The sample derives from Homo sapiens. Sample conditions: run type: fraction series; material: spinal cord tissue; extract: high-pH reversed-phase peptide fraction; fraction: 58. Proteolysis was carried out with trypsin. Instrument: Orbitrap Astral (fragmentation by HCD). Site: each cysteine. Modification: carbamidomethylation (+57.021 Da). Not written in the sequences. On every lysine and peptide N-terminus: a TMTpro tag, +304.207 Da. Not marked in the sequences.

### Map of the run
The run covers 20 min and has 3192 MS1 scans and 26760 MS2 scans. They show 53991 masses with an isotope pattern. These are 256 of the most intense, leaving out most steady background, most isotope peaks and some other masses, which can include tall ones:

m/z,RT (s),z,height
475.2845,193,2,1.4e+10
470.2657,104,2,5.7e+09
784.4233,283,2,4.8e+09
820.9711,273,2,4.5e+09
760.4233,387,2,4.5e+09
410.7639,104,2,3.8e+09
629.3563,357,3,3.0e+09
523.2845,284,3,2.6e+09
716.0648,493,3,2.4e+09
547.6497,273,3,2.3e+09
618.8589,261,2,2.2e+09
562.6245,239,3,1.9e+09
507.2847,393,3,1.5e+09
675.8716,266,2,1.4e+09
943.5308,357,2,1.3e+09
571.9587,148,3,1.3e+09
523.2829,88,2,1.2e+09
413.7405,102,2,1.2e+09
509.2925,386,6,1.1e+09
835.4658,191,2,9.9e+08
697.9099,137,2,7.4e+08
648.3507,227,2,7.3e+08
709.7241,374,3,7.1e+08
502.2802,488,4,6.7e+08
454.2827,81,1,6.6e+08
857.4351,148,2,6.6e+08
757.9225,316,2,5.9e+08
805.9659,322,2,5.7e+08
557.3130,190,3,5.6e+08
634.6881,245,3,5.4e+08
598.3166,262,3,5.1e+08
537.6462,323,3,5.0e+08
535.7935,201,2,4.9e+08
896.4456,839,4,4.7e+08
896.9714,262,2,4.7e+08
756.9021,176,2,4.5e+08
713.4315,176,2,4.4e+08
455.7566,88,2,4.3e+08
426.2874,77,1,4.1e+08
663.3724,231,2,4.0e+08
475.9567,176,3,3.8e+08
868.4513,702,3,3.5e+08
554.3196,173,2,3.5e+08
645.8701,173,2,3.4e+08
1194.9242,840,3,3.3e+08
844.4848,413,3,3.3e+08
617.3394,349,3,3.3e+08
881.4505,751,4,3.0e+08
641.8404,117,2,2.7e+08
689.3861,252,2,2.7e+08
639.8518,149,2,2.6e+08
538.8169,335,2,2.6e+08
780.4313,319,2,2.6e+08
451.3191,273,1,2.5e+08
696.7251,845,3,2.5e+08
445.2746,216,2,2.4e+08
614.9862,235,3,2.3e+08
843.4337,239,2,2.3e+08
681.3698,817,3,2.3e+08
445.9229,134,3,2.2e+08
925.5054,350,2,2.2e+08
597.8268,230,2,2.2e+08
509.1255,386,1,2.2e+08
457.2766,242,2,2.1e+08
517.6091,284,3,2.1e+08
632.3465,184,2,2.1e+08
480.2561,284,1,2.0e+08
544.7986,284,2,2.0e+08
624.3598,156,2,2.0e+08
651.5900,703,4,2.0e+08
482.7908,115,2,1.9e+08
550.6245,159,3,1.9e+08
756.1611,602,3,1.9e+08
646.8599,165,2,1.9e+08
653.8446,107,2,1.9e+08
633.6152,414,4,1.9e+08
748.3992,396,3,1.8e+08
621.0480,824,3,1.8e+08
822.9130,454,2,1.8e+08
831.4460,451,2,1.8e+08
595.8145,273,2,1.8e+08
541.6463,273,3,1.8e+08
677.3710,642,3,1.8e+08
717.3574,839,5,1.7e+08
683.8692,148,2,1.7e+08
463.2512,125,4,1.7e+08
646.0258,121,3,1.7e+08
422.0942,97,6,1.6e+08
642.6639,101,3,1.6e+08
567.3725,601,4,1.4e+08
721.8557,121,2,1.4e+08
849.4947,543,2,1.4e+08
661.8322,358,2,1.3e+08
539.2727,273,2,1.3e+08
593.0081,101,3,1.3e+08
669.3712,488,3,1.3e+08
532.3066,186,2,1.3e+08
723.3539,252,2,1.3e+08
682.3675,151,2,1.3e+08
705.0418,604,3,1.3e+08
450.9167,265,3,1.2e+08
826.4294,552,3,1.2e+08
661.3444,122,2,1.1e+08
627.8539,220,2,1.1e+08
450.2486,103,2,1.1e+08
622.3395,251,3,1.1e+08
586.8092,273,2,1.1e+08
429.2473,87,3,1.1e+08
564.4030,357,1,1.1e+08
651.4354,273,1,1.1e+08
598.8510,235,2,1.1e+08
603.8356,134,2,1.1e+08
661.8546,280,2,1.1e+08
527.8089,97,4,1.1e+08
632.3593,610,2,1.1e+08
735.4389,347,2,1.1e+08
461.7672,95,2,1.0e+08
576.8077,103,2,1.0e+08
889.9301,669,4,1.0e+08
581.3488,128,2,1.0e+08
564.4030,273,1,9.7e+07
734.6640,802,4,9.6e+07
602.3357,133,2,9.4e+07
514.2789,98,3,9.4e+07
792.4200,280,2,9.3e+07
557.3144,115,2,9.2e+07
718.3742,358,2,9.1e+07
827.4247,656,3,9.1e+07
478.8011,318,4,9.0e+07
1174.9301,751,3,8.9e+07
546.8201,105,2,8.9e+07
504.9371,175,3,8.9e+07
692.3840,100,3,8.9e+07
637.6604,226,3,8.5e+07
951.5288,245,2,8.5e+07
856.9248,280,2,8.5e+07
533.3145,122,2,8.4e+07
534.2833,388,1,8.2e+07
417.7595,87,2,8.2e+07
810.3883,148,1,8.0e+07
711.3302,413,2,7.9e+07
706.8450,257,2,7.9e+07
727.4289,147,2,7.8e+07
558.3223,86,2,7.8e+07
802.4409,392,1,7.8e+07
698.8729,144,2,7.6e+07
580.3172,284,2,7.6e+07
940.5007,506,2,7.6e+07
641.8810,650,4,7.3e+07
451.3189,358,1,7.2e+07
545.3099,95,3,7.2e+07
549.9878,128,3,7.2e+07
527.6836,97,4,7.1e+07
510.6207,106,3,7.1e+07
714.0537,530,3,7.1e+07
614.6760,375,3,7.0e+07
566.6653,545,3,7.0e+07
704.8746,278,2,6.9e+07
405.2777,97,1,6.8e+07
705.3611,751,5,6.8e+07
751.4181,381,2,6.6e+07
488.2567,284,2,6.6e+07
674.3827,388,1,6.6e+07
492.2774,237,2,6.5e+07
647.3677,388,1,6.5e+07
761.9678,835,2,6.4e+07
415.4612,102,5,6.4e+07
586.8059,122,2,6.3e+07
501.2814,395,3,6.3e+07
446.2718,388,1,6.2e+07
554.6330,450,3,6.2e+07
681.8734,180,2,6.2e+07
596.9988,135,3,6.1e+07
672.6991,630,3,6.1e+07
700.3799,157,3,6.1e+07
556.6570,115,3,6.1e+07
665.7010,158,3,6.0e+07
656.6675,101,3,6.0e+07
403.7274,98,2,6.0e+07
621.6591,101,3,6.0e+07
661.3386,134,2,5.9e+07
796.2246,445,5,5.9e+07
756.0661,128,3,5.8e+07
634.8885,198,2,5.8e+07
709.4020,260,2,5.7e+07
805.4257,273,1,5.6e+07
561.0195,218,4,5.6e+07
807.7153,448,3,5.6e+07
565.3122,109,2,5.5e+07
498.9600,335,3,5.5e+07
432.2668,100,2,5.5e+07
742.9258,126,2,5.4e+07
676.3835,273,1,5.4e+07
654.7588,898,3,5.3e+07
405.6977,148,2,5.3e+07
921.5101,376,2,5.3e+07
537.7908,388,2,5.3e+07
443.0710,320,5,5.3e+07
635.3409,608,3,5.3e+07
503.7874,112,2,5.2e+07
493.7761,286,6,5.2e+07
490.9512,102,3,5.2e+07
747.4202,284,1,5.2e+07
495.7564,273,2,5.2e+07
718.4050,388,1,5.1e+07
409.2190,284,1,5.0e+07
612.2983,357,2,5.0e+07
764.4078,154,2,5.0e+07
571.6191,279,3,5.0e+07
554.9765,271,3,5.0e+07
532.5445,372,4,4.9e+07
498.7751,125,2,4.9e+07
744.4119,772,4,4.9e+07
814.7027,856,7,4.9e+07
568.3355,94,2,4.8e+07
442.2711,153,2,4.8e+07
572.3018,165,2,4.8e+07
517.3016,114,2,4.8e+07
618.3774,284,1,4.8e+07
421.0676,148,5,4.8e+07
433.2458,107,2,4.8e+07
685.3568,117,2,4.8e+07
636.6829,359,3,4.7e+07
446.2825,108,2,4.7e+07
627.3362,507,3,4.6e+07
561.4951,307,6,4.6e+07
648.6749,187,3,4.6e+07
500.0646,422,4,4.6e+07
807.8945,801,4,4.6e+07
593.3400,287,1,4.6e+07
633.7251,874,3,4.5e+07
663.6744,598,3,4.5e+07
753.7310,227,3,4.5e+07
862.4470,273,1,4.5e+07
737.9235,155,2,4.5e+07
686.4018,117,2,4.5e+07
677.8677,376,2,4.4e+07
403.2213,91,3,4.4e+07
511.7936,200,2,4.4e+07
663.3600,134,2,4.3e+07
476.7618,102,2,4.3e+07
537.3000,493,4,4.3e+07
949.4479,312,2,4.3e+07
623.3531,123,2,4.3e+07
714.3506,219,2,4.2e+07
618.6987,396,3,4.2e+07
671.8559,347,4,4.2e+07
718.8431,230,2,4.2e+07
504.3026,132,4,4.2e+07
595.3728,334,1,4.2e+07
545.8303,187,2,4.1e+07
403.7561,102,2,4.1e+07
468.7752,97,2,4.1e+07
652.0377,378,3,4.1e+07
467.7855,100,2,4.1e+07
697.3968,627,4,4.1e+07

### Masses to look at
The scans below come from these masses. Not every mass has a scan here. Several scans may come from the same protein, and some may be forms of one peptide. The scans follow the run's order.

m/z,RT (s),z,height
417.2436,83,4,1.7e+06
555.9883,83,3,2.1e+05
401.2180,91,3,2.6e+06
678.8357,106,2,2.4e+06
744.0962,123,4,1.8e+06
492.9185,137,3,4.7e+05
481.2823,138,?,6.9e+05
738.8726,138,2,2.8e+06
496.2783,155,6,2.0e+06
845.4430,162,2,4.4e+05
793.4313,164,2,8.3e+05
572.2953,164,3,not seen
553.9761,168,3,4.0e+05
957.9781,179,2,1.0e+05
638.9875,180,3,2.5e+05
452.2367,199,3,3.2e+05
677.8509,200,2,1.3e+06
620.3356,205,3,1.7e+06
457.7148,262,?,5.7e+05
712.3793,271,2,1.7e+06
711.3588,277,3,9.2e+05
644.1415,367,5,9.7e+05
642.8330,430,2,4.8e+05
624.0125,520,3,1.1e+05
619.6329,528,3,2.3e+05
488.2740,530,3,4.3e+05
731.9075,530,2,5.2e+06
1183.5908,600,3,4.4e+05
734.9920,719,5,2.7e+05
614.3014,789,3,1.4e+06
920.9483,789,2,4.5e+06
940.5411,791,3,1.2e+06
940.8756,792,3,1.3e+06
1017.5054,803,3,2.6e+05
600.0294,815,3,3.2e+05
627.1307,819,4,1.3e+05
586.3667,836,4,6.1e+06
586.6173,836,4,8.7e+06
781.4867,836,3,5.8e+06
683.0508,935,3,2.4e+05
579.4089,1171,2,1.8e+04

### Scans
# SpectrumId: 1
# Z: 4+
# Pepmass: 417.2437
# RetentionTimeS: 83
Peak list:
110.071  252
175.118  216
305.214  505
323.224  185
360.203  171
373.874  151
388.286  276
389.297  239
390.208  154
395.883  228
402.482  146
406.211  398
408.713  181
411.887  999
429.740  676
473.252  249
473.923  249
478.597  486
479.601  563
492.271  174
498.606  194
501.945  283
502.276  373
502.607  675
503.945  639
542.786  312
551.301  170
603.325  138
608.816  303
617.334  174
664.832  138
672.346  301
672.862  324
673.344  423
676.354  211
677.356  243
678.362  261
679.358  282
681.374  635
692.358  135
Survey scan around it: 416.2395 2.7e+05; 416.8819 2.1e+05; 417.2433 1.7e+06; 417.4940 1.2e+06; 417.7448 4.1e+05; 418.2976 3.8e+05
Explained peaks:
* 603.33 = y7²⁺
* 360.20 = b3²⁺
* 551.30 = b6²⁺
* 429.74 = b4-NH3²⁺
* 542.79 = b6-NH3²⁺
* 305.21 = cleaved tag
Top hit: REERPENK
Match confidence: high
Lower-ranked matches: none found
Source protein: Protein PRRC2C (PRRC2C, Q9Y520)

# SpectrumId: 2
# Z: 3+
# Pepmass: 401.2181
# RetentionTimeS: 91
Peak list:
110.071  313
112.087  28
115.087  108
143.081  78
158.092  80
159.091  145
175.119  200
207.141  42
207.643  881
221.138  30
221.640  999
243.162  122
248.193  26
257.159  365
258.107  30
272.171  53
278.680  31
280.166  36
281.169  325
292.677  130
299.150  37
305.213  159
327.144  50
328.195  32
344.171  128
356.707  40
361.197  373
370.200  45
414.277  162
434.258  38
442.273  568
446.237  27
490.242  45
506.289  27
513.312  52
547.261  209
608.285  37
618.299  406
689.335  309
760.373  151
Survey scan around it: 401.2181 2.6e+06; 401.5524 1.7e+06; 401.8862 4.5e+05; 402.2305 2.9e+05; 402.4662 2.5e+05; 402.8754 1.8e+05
Explained peaks:
* 175.12 = y1
* 361.20 = y2
* 490.24 = y3
* 547.26 = y4
* 618.30 = y5
* 689.34 = y6
* 760.37 = y7
* 442.27 = b1
* 221.64 = b1²⁺
* 513.31 = b2
* 257.16 = b2²⁺
* 292.68 = b3²⁺
* 328.20 = b4²⁺
* 356.71 = b5²⁺
* 158.09 = y1-NH3
* 344.17 = y2-NH3
* 414.28 = a1
* 115.09 = int(AA-CO)
* 143.08 = int(AA)
* 258.11 = int(AGE)
* 110.07 = H immonium
* 112.09 = R-NH3 immonium
* 159.09 = W immonium
* 305.21 = cleaved tag
Top hit: HAAAGEWR
Match confidence: very high
Lower-ranked matches: none found
Source protein: Kelch repeat and BTB domain-containing protein 11 (KBTBD11, O94819)

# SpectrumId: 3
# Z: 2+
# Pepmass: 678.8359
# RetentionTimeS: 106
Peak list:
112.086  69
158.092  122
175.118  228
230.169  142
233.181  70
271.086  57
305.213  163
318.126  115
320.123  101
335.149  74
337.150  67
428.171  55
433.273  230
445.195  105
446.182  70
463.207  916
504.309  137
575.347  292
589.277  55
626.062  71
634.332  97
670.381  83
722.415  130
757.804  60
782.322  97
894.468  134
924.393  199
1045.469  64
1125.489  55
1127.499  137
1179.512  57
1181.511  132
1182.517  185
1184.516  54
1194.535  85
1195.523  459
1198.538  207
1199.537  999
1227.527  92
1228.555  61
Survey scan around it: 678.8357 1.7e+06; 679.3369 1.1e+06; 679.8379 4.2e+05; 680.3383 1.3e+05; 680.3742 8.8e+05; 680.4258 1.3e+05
Explained peaks:
* 175.12 = y1
* 335.15 = y2
* 463.21 = y3
* 782.32 = y6
* 924.39 = y8
* 433.27 = b1
* 504.31 = b2
* 575.35 = b3
* 722.42 = b4
* 894.47 = b6
* 158.09 = y1-NH3
* 445.20 = y3-H2O
* 446.18 = y3-NH3
* 320.12 = int(FGD)
* 112.09 = R-NH3 immonium
* 305.21 = cleaved tag
Top hit: QAAFGDQCR
Match confidence: very high
Lower-ranked matches: none found
Source protein: Heat shock 70 kDa protein 12A (HSPA12A, O43301)

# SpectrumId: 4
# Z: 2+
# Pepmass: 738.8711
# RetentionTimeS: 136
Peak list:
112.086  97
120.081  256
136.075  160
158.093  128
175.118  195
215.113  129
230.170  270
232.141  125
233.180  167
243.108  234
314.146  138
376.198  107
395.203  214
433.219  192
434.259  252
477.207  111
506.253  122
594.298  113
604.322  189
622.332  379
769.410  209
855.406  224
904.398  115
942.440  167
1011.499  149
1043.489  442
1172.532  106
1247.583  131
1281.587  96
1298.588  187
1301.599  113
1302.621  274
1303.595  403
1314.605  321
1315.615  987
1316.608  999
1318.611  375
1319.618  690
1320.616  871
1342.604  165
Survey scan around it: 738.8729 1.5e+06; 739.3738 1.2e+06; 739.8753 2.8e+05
Explained peaks:
* 175.12 = y1
* 232.14 = y2
* 395.20 = y3
* 594.30 = y5
* 855.41 = y7
* 942.44 = y8
* 1043.49 = y9
* 434.26 = b1
* 622.33 = b3
* 769.41 = b4
* 1011.50 = b6
* 1302.62 = b9
* 158.09 = y1-NH3
* 215.11 = y2-NH3
* 604.32 = b3-H2O
* 314.15 = int(NQA)
* 477.21 = int(SFNQ)
* 112.09 = R-NH3 immonium
* 120.08 = F immonium
* 136.08 = Y immonium
Top hit: ETSFNQAYGR
Match confidence: very high
Lower-ranked matches: none found
Source protein: Serine/threonine-protein kinase mTOR (MTOR, P42345)

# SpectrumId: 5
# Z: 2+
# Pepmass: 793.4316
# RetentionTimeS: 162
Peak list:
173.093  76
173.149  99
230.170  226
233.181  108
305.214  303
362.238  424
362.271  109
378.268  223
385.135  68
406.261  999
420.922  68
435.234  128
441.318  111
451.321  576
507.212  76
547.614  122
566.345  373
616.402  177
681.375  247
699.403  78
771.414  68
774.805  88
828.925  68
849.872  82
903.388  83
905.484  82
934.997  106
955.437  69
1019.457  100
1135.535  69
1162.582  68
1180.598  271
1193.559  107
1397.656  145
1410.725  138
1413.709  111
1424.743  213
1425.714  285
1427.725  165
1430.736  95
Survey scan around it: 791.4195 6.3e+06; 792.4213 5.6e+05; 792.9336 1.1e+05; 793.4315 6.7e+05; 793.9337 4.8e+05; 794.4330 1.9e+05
Explained peaks:
* 451.32 = y1
* 566.35 = y2
* 681.38 = y3
* 1180.60 = y8
* 406.26 = b1
* 616.40 = b3
* 905.48 = b6
* 1135.54 = b8
* 1162.58 = y8-H2O
* 378.27 = a1
* 305.21 = cleaved tag
Top hit: TPISSDDDK
Match confidence: very high
Lower-ranked matches: none found
Source protein: NADH-cytochrome b5 reductase 3 (CYB5R3, P00387)

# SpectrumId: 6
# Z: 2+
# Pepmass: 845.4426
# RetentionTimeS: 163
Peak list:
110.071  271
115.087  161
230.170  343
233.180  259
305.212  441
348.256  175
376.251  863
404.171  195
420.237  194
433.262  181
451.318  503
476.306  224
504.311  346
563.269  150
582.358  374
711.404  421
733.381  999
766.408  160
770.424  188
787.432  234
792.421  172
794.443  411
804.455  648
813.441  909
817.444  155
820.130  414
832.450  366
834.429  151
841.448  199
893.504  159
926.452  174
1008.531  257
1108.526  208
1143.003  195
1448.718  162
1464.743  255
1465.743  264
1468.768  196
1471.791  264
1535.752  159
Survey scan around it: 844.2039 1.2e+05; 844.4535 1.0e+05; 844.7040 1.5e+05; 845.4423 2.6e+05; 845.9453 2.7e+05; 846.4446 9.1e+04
Explained peaks:
* 451.32 = y1
* 582.36 = y2
* 711.40 = y3
* 376.25 = b1
* 504.31 = b2
* 733.38 = b4
* 832.45 = b5
* 1108.53 = b7
* 794.44 = y4-CH4SO
* 893.50 = y5-CH4SO
* 1008.53 = y6-CH4SO
* 348.26 = a1
* 804.46 = a5
* 813.44 = prec-CH4SO²⁺
* 305.21 = cleaved tag
Top hit: AQNDVM[+15.9949]EMK
Match confidence: very high
Lower-ranked matches: none found
Source protein: B-cell receptor-associated protein 29 (BCAP29, Q9UHQ4)

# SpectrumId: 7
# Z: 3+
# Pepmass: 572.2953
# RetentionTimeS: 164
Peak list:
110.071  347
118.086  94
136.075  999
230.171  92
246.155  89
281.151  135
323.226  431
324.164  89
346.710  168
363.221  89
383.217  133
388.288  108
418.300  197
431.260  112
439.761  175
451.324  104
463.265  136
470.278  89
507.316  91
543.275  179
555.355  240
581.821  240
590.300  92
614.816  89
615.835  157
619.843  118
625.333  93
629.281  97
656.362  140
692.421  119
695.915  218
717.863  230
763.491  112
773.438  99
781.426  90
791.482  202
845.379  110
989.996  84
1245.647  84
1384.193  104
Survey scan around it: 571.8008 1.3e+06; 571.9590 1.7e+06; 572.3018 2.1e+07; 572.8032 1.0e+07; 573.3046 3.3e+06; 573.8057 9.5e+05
Explained peaks:
* 118.09 = y1
* 281.15 = y2
* 418.30 = b1
* 555.36 = b2
* 692.42 = b3
* 346.71 = b3²⁺
* 791.48 = b4
* 439.76 = b5²⁺
* 717.86 = b11²⁺
* 615.84 = b9-H2O²⁺
* 763.49 = a4
* 324.16 = int(HVS)
* 110.07 = H immonium
* 136.08 = Y immonium
Top hit: LHHVSPADSGEYV
Match confidence: very high
Lower-ranked matches: none found
Source protein: Basement membrane-specific heparan sulfate proteoglycan core protein (HSPG2, P98160)

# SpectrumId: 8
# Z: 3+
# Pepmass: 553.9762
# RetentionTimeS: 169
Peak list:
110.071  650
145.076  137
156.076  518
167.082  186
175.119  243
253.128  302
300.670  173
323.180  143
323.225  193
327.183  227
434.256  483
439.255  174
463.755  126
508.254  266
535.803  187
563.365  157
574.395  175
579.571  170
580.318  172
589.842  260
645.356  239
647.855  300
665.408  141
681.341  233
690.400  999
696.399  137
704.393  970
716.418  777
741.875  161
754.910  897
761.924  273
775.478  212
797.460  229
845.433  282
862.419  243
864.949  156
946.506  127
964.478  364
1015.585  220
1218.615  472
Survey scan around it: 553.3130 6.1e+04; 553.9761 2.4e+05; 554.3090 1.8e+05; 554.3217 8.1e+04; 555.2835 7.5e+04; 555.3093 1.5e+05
Explained peaks:
* 156.08 = y1
* 253.13 = y2
* 716.42 = y6
* 434.26 = b1
* 645.36 = b3
* 845.43 = b5
* 647.86 = b9²⁺
* 704.39 = b10²⁺
* 110.07 = H immonium
Top hit: EPNAEVPRPIPH
Match confidence: very high
Lower-ranked matches: none found
Source protein: OCIA domain-containing protein 1 (OCIAD1, Q9NX40)

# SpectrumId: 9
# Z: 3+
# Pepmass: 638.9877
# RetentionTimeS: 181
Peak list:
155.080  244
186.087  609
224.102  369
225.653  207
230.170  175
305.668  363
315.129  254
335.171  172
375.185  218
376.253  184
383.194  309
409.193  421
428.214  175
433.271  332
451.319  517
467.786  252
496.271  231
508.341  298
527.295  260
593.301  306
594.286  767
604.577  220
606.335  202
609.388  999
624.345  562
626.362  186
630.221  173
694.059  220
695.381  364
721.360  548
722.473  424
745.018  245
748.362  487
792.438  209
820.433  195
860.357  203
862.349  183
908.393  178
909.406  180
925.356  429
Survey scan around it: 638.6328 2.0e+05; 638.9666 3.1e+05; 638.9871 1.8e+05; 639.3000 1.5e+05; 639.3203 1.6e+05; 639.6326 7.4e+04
Explained peaks:
* 527.30 = y5
* 624.35 = y6
* 695.38 = y7
* 594.29 = b2
* 748.36 = b4
* 908.39 = b5
* 606.34 = y6-H2O
Top hit: ECPGCAQLAPGPTPR
Match confidence: high
Lower-ranked matches: none found
Source protein: NMDA receptor synaptonuclear signaling and neuronal migration factor (NSMF, Q6X4W1)

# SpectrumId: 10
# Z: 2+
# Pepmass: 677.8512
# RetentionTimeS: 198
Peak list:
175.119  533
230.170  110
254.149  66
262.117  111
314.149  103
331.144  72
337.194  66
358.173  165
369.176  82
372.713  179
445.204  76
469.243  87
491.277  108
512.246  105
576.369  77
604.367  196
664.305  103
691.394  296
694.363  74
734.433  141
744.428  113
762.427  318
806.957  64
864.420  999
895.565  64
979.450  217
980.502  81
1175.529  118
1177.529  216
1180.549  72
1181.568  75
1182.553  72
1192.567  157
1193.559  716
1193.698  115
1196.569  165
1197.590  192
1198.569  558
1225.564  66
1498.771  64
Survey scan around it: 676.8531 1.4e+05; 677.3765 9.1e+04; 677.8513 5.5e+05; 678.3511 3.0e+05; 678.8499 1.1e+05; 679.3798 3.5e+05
Explained peaks:
* 175.12 = y1
* 664.31 = y6
* 864.42 = y8
* 979.45 = y9
* 491.28 = b2
* 604.37 = b3
* 691.39 = b4
* 762.43 = b5
* 980.50 = b7
* 358.17 = y3-NH3
* 445.20 = y4-NH3
* 576.37 = a3
* 734.43 = a5
Top hit: ADLSAMSAER
Match confidence: very high
Lower-ranked matches: none found
Source protein: Serpin B9 (SERPINB9, P50453)

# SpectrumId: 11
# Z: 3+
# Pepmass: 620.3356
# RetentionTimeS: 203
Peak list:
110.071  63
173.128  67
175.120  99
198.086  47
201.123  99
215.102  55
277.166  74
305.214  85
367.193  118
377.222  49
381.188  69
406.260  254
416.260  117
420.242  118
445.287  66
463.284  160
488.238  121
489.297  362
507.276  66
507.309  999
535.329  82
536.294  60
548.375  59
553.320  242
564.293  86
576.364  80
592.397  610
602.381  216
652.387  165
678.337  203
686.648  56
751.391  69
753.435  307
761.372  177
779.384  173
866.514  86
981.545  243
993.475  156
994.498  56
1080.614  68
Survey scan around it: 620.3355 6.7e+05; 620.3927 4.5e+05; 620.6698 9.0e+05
Explained peaks:
* 175.12 = y1
* 416.26 = y3
* 553.32 = y4
* 277.17 = y4²⁺
* 652.39 = y5
* 753.44 = y6
* 377.22 = y6²⁺
* 866.51 = y7
* 981.55 = y8
* 1080.61 = y9
* 420.24 = b1
* 507.28 = b2
* 564.29 = b3
* 678.34 = b5
* 779.38 = b6
* 993.48 = b8
* 761.37 = b6-H2O
* 536.29 = a3
* 751.39 = a6
* 173.13 = int(TV-CO)
* 201.12 = int(TV)
* 215.10 = int(VD)
* 110.07 = H immonium
* 305.21 = cleaved tag
Top hit: DSGGGTVDLTVHQIR
Match confidence: very high
Lower-ranked matches: none found
Source protein: Heat shock 70 kDa protein 12A (HSPA12A, O43301)

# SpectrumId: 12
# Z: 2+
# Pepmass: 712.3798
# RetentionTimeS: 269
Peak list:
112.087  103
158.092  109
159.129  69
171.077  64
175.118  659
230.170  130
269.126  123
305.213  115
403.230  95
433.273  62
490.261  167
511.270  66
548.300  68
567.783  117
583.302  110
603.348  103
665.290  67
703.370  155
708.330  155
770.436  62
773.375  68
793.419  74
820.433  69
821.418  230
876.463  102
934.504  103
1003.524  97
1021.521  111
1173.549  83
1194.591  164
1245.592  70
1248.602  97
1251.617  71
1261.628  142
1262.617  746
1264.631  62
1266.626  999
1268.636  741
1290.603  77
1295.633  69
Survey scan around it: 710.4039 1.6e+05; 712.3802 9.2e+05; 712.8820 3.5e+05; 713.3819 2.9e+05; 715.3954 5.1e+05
Explained peaks:
* 175.12 = y1
* 403.23 = y3
* 490.26 = y4
* 603.35 = y5
* 876.46 = y7
* 548.30 = b3
* 708.33 = b4
* 821.42 = b5
* 934.50 = b6
* 1021.52 = b7
* 158.09 = y1-NH3
* 1003.52 = b7-H2O
* 793.42 = a5
* 703.37 = prec-H2O²⁺
* 112.09 = R-NH3 immonium
* 305.21 = cleaved tag
Top hit: GGECLLSVER
Match confidence: very high
Lower-ranked matches: none found
Source protein: Kelch repeat and BTB domain-containing protein 11 (KBTBD11, O94819)

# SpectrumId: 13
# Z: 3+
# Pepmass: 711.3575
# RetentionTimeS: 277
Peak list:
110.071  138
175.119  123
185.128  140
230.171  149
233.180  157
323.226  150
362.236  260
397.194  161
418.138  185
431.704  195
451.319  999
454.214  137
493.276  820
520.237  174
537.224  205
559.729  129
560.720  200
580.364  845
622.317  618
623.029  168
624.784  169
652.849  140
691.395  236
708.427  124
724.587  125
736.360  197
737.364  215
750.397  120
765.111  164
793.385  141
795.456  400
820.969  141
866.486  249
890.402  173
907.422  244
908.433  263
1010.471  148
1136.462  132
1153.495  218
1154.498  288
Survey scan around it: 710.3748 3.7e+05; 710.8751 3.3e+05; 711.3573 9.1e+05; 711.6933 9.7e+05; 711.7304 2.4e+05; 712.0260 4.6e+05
Explained peaks:
* 451.32 = y1
* 580.36 = y2
* 708.43 = y3
* 795.46 = y4
* 866.49 = y5
* 362.24 = b1
* 493.28 = b2
* 622.32 = b3
* 736.36 = b4
* 793.39 = b5
* 907.42 = b6
* 1153.50 = b8
* 691.40 = y3-NH3
* 890.40 = b6-NH3
* 1136.46 = b8-NH3
* 185.13 = int(LA)
* 418.14 = int(GNMD)
* 908.43 = b6 isotope
* 1154.50 = b8 isotope
Top hit: GMENGNMDLASQEK
Match confidence: very high
Lower-ranked matches: none found
Source protein: Oxysterol-binding protein-related protein 2 (OSBPL2, Q9H1P3)

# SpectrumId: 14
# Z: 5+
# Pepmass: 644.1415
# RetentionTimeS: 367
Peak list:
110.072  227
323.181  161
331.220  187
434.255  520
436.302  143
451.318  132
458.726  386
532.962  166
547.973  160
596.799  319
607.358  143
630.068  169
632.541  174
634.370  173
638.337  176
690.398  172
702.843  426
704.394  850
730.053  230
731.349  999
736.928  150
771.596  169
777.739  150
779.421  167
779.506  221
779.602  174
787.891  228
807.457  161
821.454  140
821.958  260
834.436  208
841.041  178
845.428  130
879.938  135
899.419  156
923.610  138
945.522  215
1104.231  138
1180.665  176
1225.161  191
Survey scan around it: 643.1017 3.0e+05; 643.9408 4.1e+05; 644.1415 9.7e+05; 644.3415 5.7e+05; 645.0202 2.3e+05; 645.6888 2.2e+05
Explained peaks:
* 331.22 = y2
* 458.73 = y7²⁺
* 596.80 = y9²⁺
* 702.84 = y11²⁺
* 731.35 = y12²⁺
* 787.89 = y13²⁺
* 434.26 = b1
* 845.43 = b5
* 704.39 = b10²⁺
* 821.45 = b12²⁺
* 547.97 = b12³⁺
* 899.42 = y7-NH3
* 110.07 = H immonium
* 821.96 = b12²⁺ isotope
Top hit: EPNAEVPRPIPHIGPDYIPTEEERR via the M+1 peak
Match confidence: high
Lower-ranked matches: none found
Source protein: OCIA domain-containing protein 1 (OCIAD1, Q9NX40)

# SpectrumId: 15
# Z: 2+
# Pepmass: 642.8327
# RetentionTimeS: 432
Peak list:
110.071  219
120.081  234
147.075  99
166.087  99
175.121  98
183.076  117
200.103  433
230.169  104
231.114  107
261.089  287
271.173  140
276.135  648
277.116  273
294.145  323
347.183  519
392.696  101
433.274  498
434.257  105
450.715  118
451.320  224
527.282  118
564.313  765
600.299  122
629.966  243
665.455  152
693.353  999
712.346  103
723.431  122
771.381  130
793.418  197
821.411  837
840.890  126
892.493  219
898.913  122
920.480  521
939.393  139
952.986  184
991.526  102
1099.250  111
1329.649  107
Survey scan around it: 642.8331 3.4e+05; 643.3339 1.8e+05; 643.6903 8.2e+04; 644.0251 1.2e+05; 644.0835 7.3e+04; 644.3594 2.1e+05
Explained peaks:
* 166.09 = y1
* 294.15 = y2
* 433.27 = b1
* 564.31 = b2
* 693.35 = b3
* 821.41 = b4
* 920.48 = b5
* 991.53 = b6
* 276.14 = y2-H2O
* 277.12 = y2-NH3
* 793.42 = a4
* 892.49 = a5
* 200.10 = int(AQ)
* 261.09 = int(ME)
* 120.08 = F immonium
Top hit: QMEQVAQF
Match confidence: very high
Lower-ranked matches: none found
Source protein: Transgelin (TAGLN, Q01995)

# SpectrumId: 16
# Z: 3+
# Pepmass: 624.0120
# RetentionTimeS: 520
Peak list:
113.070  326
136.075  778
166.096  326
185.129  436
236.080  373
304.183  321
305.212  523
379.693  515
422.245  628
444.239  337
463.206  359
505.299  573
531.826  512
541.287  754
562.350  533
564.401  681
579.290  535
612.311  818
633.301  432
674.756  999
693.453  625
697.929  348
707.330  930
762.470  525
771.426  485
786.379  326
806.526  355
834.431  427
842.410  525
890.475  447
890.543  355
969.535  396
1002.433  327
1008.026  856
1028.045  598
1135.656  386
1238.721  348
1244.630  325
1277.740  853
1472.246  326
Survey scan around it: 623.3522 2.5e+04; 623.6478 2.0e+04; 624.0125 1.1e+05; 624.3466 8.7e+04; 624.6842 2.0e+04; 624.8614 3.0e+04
Explained peaks:
* 564.40 = y2
* 693.45 = y3
* 806.53 = y4
* 579.29 = b2
* 305.21 = cleaved tag
Top hit: CNELQDIEKI
Match confidence: low
Lower-ranked matches: none found
Source protein: SWI/SNF-related matrix-associated actin-dependent regulator of chromatin subfamily A member 5 (SMARCA5, O60264) (or a close relative), if the peptide is right

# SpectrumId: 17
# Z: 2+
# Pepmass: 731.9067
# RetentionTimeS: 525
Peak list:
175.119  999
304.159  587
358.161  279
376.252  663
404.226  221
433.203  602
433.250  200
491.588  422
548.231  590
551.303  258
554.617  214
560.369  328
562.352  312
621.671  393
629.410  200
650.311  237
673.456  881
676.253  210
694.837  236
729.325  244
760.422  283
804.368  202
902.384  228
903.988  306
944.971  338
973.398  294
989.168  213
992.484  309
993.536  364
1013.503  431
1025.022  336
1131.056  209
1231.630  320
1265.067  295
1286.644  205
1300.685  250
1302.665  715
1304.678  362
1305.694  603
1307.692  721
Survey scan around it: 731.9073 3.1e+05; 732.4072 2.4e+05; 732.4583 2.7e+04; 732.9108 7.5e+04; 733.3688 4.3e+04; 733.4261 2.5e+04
Explained peaks:
* 175.12 = y1
* 304.16 = y2
* 433.20 = y3
* 548.23 = y4
* 376.25 = b1
* 560.37 = b3
* 673.46 = b4
* 358.16 = int(LED)
Top hit: ALALLEDEER
Match confidence: very high
Lower-ranked matches: none found
Source protein: Extended synaptotagmin-2 (ESYT2, A0FGR8)

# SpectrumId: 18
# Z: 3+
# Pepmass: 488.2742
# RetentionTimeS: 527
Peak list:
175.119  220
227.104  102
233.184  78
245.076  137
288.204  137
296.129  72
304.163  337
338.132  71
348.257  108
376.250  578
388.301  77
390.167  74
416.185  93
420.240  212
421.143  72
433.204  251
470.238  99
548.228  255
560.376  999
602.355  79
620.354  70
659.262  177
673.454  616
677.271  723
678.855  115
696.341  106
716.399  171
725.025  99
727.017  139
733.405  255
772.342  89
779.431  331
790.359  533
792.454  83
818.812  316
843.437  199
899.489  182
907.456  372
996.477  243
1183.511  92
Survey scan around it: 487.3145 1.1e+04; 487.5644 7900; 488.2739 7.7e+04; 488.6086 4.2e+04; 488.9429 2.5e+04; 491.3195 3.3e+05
Same neutral mass as scan 17, at another charge and at about the same time. Shared peaks include that scan's b1, b3, b4, y1, y2, y3 and y4.
Explained peaks:
* 175.12 = y1
* 304.16 = y2
* 433.20 = y3
* 548.23 = y4
* 677.27 = y5
* 790.36 = y6
* 376.25 = b1
* 560.38 = b3
* 673.45 = b4
* 416.19 = y3-NH3
* 659.26 = y5-H2O
* 772.34 = y6-H2O
* 348.26 = a1
* 245.08 = int(ED)
Top hit: ALALLEDEER
Match confidence: very high
Lower-ranked matches: none found
Source protein: Extended synaptotagmin-2 (ESYT2, A0FGR8)

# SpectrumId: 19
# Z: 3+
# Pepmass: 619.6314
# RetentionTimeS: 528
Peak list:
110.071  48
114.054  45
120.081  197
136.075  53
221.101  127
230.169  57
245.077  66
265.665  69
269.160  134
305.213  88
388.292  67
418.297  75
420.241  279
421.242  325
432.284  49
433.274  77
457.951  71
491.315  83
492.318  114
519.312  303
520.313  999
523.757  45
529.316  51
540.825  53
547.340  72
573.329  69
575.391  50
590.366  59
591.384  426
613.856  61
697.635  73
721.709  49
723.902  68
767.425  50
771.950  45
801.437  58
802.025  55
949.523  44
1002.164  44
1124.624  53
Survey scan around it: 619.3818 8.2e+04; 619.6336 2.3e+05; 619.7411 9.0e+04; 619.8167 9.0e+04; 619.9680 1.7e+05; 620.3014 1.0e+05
Explained peaks: no assignments
Top hit: unassigned

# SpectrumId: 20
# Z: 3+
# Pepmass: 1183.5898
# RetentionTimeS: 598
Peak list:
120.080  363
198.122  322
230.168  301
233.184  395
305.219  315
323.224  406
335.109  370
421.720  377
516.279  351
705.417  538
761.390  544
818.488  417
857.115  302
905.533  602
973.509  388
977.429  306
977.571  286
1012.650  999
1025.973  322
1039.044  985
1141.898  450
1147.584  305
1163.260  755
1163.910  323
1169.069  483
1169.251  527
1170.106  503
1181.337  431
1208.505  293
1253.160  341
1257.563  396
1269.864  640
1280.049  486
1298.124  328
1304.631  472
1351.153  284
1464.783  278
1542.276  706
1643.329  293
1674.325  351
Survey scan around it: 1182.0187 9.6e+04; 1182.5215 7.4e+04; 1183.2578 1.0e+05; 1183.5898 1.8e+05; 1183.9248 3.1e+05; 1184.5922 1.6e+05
Explained peaks:
* 516.28 = y5²⁺
* 705.42 = b4
* 818.49 = b5
* 905.53 = b6
* 1464.78 = b11
* 120.08 = F immonium
Top hit: AITDLSLQ[+0.9840]ETSADEM[+15.9949]TFREGHQWEK via the M+1 peak
Match confidence: very low
Lower-ranked matches: AITDLSLQETSADEM[+15.9949]TFREGHQ[+0.9840]WEK via the M+1 peak, very low
Source protein: Ermin (ERMN, Q8TAM6), if the peptide is right

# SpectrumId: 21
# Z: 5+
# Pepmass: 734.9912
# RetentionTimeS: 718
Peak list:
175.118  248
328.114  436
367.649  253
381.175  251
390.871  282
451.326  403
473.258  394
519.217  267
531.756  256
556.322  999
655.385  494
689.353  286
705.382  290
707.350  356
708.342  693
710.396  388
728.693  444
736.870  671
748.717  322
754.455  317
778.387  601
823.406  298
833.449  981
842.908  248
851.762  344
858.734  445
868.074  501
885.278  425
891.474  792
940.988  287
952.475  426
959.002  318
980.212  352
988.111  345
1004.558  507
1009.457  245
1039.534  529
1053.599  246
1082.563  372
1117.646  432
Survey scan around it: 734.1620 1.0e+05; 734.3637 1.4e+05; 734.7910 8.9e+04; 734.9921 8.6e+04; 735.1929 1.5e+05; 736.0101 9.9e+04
Explained peaks:
* 175.12 = y1
* 556.32 = y5
* 655.39 = y6
* 754.46 = y7
* 952.48 = y14²⁺
* 748.72 = y18³⁺
* 851.76 = y21³⁺
* 707.35 = b4
* 778.39 = b5
* 891.47 = b6
* 1004.56 = b7
* 1117.65 = b8
* 689.35 = b4-H2O
* 328.11 = int(DPD)
* 381.18 = int(PPDA)
Top hit: SGEEALIIPPDAVAVDCKDPDDVVPVGQR via the M+1 peak
Match confidence: high
Lower-ranked matches: none found
Source protein: Integral membrane protein 2B (ITM2B, Q9Y287)

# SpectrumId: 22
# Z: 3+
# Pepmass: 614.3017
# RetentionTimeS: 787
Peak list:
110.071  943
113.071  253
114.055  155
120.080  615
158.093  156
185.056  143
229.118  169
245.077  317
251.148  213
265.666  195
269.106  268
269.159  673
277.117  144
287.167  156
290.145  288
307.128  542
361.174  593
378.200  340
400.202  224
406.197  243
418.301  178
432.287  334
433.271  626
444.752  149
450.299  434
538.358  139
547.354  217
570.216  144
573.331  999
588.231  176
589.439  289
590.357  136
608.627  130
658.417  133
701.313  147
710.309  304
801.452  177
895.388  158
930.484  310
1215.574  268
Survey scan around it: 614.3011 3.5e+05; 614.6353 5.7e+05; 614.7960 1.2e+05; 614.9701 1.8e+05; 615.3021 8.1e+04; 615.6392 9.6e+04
Explained peaks:
* 269.16 = y2
* 400.20 = y3
* 433.27 = b1
* 590.36 = b2
* 251.15 = y2-H2O
* 573.33 = b2-NH3
* 287.17 = b2-NH3²⁺
* 801.45 = b4-NH3
* 930.48 = b5-NH3
* 608.63 = prec-NH3³⁺
* 229.12 = int(ID)
* 245.08 = int(DE)
* 269.11 = int(MH)
* 277.12 = int(EF)
* 110.07 = H immonium
* 120.08 = F immonium
Top hit: QR[+0.9840]IDEFESMMHL
Match confidence: low
Lower-ranked matches: none found
Source protein: Ermin (ERMN, Q8TAM6), if the peptide is right

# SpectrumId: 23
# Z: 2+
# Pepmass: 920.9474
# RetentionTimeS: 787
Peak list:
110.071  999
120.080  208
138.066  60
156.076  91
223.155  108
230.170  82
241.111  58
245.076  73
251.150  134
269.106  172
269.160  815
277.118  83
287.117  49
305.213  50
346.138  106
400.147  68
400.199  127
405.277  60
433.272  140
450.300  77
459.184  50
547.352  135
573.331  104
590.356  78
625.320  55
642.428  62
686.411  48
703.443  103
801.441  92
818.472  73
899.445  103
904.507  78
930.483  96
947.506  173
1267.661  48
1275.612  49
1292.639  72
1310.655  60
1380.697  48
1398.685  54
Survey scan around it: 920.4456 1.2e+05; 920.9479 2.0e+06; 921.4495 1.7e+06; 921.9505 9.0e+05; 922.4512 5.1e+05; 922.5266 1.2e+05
Explained peaks:
* 269.16 = y2
* 400.20 = y3
* 433.27 = b1
* 590.36 = b2
* 703.44 = b3
* 818.47 = b4
* 947.51 = b5
* 1310.66 = b8
* 251.15 = y2-H2O
* 573.33 = b2-NH3
* 686.41 = b3-NH3
* 801.44 = b4-NH3
* 930.48 = b5-NH3
* 1292.64 = b8-H2O
* 405.28 = a1
* 241.11 = int(MH-CO)
* 245.08 = int(DE)
* 269.11 = int(MH)
* 277.12 = int(EF)
* 400.15 = int(MMH)
* 110.07 = H immonium
* 120.08 = F immonium
* 305.21 = cleaved tag
Top hit: QR[+0.9840]IDEFESMMHL
Match confidence: high
Lower-ranked matches: none found
Source protein: Ermin (ERMN, Q8TAM6)

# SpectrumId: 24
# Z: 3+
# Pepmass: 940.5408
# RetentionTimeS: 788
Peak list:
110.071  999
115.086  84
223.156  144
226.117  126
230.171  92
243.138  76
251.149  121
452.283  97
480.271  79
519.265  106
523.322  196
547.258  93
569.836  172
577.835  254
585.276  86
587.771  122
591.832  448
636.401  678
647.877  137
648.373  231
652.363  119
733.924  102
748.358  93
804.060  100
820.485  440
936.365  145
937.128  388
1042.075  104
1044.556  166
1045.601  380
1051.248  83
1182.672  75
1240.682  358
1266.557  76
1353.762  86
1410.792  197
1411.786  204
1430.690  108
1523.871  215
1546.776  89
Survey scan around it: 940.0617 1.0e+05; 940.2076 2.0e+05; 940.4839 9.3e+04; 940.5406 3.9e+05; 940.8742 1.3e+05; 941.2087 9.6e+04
Explained peaks:
* 1044.56 = y9
* 1240.68 = y11
* 1353.76 = y12
* 1410.79 = y13
* 1523.87 = y14
* 452.28 = b1
* 523.32 = b2
* 636.40 = b3
* 820.49 = b5
* 1045.60 = b7
* 1182.67 = b8
* 591.83 = b8²⁺
* 648.37 = b9²⁺
* 223.16 = int(HI-CO)
* 226.12 = int(PQ)
* 251.15 = int(HI)
* 519.27 = int(PVGQH)
* 110.07 = H immonium
* 1411.79 = y13 isotope
Top hit: FALPSPQHILGLPVGQHIYLSAR via the M+1 peak
Match confidence: very high
Lower-ranked matches: none found
Source protein: NADH-cytochrome b5 reductase 3 (CYB5R3, P00387)

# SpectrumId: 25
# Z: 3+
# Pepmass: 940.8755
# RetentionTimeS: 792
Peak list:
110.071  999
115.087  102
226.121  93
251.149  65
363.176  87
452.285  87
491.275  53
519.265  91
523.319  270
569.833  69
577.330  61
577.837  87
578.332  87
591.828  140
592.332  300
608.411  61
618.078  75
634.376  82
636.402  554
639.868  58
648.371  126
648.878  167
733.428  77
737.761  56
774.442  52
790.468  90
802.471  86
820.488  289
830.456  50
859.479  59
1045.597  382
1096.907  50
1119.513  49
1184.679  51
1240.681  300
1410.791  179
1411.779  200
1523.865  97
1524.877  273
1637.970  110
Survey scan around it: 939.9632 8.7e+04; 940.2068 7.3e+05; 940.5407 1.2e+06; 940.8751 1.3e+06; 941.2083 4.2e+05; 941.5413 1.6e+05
Explained peaks:
* 859.48 = y7
* 1240.68 = y11
* 1410.79 = y13
* 1523.87 = y14
* 452.29 = b1
* 523.32 = b2
* 636.40 = b3
* 820.49 = b5
* 1045.60 = b7
* 591.83 = b8²⁺
* 648.37 = b9²⁺
* 733.43 = b11²⁺
* 802.47 = b5-H2O
* 639.87 = b9-NH3²⁺
* 608.41 = a3
* 226.12 = int(PQ)
* 251.15 = int(HI)
* 363.18 = int(PQH)
* 519.27 = int(PVGQH)
* 110.07 = H immonium
* 592.33 = b8²⁺ isotope
* 648.88 = b9²⁺ isotope
* 1524.88 = y14 isotope
Top hit: FALPSPQHILGLPVGQHIYLSAR via the M+2 peak
Match confidence: very high
Lower-ranked matches: none found
Source protein: NADH-cytochrome b5 reductase 3 (CYB5R3, P00387)

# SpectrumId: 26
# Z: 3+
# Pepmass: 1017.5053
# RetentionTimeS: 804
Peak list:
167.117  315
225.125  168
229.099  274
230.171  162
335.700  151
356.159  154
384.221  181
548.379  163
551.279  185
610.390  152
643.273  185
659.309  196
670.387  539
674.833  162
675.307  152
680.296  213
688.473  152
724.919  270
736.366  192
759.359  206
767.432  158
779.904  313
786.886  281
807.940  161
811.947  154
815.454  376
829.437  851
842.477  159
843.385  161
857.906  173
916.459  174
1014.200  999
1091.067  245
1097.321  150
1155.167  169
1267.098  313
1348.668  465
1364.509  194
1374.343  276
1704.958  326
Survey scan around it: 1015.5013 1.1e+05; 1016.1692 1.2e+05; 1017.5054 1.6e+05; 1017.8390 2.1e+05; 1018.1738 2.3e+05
Explained peaks:
* 916.46 = y8
* 670.39 = b3
* 335.70 = b3²⁺
* 767.43 = b4
* 384.22 = b4²⁺
* 1348.67 = b9
* 674.83 = b9²⁺
* 779.90 = b11²⁺
* 829.44 = b12²⁺
Top hit: DHLPPPEEEPLVLM[+15.9949]CGPPPMIQYA
Match confidence: moderate
Lower-ranked matches: DHLPPPEEEPLVLMCGPPPM[+15.9949]IQYA, very low
Source protein: NADH-cytochrome b5 reductase 3 (CYB5R3, P00387), if the peptide is right

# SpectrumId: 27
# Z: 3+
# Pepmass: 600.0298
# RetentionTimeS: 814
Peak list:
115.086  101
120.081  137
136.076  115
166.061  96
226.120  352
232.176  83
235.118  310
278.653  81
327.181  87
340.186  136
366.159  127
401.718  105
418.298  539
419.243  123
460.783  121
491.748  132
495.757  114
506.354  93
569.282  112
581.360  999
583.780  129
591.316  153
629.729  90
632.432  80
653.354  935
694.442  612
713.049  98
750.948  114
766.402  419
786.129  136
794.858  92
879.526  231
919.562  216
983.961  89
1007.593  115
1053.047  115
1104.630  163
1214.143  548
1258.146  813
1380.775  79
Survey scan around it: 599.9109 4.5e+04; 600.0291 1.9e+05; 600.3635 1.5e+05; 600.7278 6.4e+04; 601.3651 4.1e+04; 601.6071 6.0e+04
Explained peaks:
* 419.24 = y3
* 278.65 = y4²⁺
* 653.35 = y5
* 327.18 = y5²⁺
* 879.53 = y7
* 1007.59 = y8
* 1104.63 = y9
* 1380.78 = y11
* 418.30 = b1
* 581.36 = b2
* 694.44 = b3
* 919.56 = b5
* 226.12 = int(PQ)
* 235.12 = int(PH)
* 366.16 = int(PHM)
* 136.08 = Y immonium
Top hit: LYLPQLIPHMLR
Match confidence: very high
Lower-ranked matches: none found
Source protein: Serine/threonine-protein kinase mTOR (MTOR, P42345)

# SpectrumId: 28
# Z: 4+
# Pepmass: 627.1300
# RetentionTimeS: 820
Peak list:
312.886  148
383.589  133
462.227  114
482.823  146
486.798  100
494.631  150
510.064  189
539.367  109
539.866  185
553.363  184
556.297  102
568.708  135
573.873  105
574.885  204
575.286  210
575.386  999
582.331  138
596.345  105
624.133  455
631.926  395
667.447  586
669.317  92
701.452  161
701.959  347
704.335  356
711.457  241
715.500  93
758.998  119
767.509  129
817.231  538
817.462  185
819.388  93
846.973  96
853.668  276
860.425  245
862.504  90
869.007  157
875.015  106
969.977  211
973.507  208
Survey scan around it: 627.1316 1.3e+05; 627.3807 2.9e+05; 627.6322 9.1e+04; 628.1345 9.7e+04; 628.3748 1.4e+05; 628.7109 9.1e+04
Explained peaks:
* 575.29 = y6
* 704.34 = y7
* 860.43 = y9
* 973.51 = y10
* 482.82 = b4²⁺
* 539.37 = b5²⁺
* 574.89 = b6²⁺
* 701.45 = b9-H2O²⁺
* 701.96 = b9-NH3²⁺
Top hit: KGGILAIASLIGVEGGNATR
Match confidence: high
Lower-ranked matches: none found
Source protein: Serine/threonine-protein kinase mTOR (MTOR, P42345)

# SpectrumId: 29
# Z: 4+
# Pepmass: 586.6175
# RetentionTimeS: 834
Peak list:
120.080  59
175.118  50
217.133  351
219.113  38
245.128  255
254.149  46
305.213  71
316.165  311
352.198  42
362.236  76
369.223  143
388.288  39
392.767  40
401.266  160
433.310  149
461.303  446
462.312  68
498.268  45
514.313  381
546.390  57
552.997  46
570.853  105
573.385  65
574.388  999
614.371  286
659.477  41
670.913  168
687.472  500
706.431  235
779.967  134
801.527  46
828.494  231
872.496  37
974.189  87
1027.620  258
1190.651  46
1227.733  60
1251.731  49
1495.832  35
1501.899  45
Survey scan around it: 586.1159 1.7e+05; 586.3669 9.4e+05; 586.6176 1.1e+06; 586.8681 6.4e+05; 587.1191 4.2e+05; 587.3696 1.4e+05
Explained peaks:
* 175.12 = y1
* 369.22 = y3
* 801.53 = y4
* 401.27 = y4²⁺
* 1027.62 = y6
* 514.31 = y6²⁺
* 570.85 = y7²⁺
* 1227.73 = y8
* 614.37 = y8²⁺
* 670.91 = y9²⁺
* 706.43 = y10²⁺
* 779.97 = y11²⁺
* 828.49 = y12²⁺
* 362.24 = b1
* 461.30 = b2
* 574.39 = b3
* 687.47 = b4
* 352.20 = y3-NH3
* 433.31 = a2
* 546.39 = a3
* 659.48 = a4
* 217.13 = int(PF-CO)
* 219.11 = int(FA)
* 245.13 = int(PF)
* 316.17 = int(PFA)
* 120.08 = F immonium
* 305.21 = cleaved tag
Top hit: GVLIPFALSLPEKPPR via the M+1 peak
Match confidence: very high
Lower-ranked matches: none found
Source protein: Kelch repeat and BTB domain-containing protein 11 (KBTBD11, O94819)

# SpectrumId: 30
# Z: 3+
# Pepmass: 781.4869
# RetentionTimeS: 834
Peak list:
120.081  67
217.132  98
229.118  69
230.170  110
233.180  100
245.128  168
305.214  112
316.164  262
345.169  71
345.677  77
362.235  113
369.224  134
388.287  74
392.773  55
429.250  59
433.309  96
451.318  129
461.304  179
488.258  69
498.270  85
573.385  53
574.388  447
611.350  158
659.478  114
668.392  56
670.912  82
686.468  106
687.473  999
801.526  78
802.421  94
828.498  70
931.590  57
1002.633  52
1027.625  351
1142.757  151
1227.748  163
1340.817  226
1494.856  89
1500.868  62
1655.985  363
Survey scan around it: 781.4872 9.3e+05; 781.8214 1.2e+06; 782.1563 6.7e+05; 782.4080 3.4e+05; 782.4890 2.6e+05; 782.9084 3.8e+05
Explained peaks:
* 369.22 = y3
* 801.53 = y4
* 1027.63 = y6
* 1227.75 = y8
* 1340.82 = y9
* 670.91 = y9²⁺
* 1655.99 = y12
* 828.50 = y12²⁺
* 362.24 = b1
* 461.30 = b2
* 574.39 = b3
* 687.47 = b4
* 931.59 = b6
* 1002.63 = b7
* 433.31 = a2
* 659.48 = a4
* 217.13 = int(PF-CO)
* 245.13 = int(PF)
* 316.16 = int(PFA)
* 429.25 = int(IPFA)
* 120.08 = F immonium
* 305.21 = cleaved tag
Top hit: GVLIPFALSLPEKPPR
Match confidence: very high
Lower-ranked matches: none found
Source protein: Kelch repeat and BTB domain-containing protein 11 (KBTBD11, O94819)

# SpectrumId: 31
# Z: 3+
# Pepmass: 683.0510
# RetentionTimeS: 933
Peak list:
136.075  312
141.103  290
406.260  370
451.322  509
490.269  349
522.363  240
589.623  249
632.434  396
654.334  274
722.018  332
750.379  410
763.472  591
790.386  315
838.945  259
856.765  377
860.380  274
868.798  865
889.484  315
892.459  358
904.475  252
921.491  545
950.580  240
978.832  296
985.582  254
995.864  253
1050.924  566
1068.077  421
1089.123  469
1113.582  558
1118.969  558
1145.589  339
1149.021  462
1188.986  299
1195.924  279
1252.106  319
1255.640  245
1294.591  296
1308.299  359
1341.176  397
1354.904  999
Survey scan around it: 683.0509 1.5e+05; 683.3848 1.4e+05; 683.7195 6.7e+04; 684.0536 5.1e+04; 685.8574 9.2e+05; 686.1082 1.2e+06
Explained peaks:
* 654.33 = y5
* 921.49 = y8
* 406.26 = b1
* 632.43 = b3
* 763.47 = b4
* 904.48 = y8-NH3
* 136.08 = Y immonium
Top hit: TLLMYTVPAVQGFFR
Match confidence: high
Lower-ranked matches: none found
Source protein: Serine/threonine-protein kinase mTOR (MTOR, P42345)

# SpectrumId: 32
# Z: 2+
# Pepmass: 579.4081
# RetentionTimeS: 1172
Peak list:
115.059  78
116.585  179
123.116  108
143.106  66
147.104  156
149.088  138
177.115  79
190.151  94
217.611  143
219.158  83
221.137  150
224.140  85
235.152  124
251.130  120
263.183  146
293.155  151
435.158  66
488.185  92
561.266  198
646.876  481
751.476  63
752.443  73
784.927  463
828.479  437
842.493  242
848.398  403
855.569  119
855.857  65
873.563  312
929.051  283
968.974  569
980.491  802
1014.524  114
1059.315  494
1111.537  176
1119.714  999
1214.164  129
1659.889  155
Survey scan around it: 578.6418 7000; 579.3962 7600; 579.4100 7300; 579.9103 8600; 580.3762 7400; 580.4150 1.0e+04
Explained peaks: no assignments
Top hit: unidentified

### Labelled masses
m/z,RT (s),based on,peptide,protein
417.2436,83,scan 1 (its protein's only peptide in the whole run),REERPENK,PRRC2C (rests on one peptide)
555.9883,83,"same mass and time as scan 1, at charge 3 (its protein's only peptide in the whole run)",REERPENK,PRRC2C (rests on one peptide)
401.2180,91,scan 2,HAAAGEWR,KBTBD11
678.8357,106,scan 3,QAAFGDQCR,HSPA12A
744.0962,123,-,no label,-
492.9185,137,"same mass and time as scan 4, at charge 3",ETSFNQAYGR,MTOR
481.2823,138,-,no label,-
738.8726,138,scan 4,ETSFNQAYGR,MTOR
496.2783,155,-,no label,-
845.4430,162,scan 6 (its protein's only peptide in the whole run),AQNDVM[+15.9949]EMK,BCAP29 (rests on one peptide)
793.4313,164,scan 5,TPISSDDDK,CYB5R3
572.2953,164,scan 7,LHHVSPADSGEYV,HSPG2
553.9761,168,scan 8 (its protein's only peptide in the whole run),EPNAEVPRPIPH,OCIAD1 (rests on one peptide)
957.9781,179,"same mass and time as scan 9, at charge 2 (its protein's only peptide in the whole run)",ECPGCAQLAPGPTPR,NSMF (rests on one peptide)
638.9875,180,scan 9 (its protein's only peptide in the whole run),ECPGCAQLAPGPTPR,NSMF (rests on one peptide)
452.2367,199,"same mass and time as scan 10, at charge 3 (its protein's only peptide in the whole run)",ADLSAMSAER,SERPINB9 (rests on one peptide)
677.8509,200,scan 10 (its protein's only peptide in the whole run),ADLSAMSAER,SERPINB9 (rests on one peptide)
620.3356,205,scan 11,DSGGGTVDLTVHQIR,HSPA12A
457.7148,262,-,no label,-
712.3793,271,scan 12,GGECLLSVER,KBTBD11
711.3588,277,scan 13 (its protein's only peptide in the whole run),GMENGNMDLASQEK,OSBPL2 (rests on one peptide)
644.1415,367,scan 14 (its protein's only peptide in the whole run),EPNAEVPRPIPHIGPDYIPTEEERR via the M+1 peak,OCIAD1 (rests on one peptide)
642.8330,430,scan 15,QMEQVAQF,TAGLN
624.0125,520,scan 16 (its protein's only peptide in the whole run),CNELQDIEKI (uncertain),"SMARCA5 (or a close relative), if the peptide is right (rests on one peptide)"
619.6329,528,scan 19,no label,-
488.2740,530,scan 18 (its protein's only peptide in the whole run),ALALLEDEER,ESYT2 (rests on one peptide)
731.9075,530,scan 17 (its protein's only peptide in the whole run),ALALLEDEER,ESYT2 (rests on one peptide)
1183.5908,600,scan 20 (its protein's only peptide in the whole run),AITDLSLQ[+0.9840]ETSADEM[+15.9949]TFREGHQWEK via the M+1 peak (only a guess),"ERMN, if the peptide is right (rests on one peptide)"
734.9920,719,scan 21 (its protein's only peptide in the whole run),SGEEALIIPPDAVAVDCKDPDDVVPVGQR via the M+1 peak,ITM2B (rests on one peptide)
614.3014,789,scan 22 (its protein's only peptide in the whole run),QR[+0.9840]IDEFESMMHL (only a guess),"ERMN, if the peptide is right (rests on one peptide)"
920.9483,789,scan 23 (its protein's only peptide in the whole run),QR[+0.9840]IDEFESMMHL,ERMN (rests on one peptide)
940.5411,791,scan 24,FALPSPQHILGLPVGQHIYLSAR via the M+1 peak,CYB5R3
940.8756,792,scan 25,FALPSPQHILGLPVGQHIYLSAR via the M+2 peak,CYB5R3
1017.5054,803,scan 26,DHLPPPEEEPLVLM[+15.9949]CGPPPMIQYA (uncertain),"CYB5R3, if the peptide is right"
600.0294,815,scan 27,LYLPQLIPHMLR,MTOR
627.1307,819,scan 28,KGGILAIASLIGVEGGNATR,MTOR
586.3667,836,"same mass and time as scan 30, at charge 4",GVLIPFALSLPEKPPR,KBTBD11
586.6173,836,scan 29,GVLIPFALSLPEKPPR via the M+1 peak,KBTBD11
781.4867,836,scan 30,GVLIPFALSLPEKPPR,KBTBD11
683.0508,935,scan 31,TLLMYTVPAVQGFFR,MTOR
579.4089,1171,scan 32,no label,-

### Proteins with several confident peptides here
- Scans 2, 12, 29 and 30: 3 peptides of Kelch repeat and BTB domain-containing protein 11 (KBTBD11, O94819). These scans cover residues 331-338, 418-427 and 602-617 of its 623 residues.
- Scans 3 and 11: 2 peptides of Heat shock 70 kDa protein 12A (HSPA12A, O43301). These scans cover residues 315-329 and 495-503 of its 675 residues.
- Scans 4, 27, 28 and 31: 4 peptides of Serine/threonine-protein kinase mTOR (MTOR, P42345). These scans cover residues 84-103, 1069-1080, 1876-1890 and 2067-2076 of its 2549 residues.
- Scans 5, 24 and 25: 2 peptides of NADH-cytochrome b5 reductase 3 (CYB5R3, P00387). These scans cover residues 62-84 and 95-103 of its 301 residues. Scan 26 may belong here too.
- Scans 8 and 14: 2 peptides of OCIA domain-containing protein 1 (OCIAD1, Q9NX40). These scans cover residues 9-33 of its 245 residues.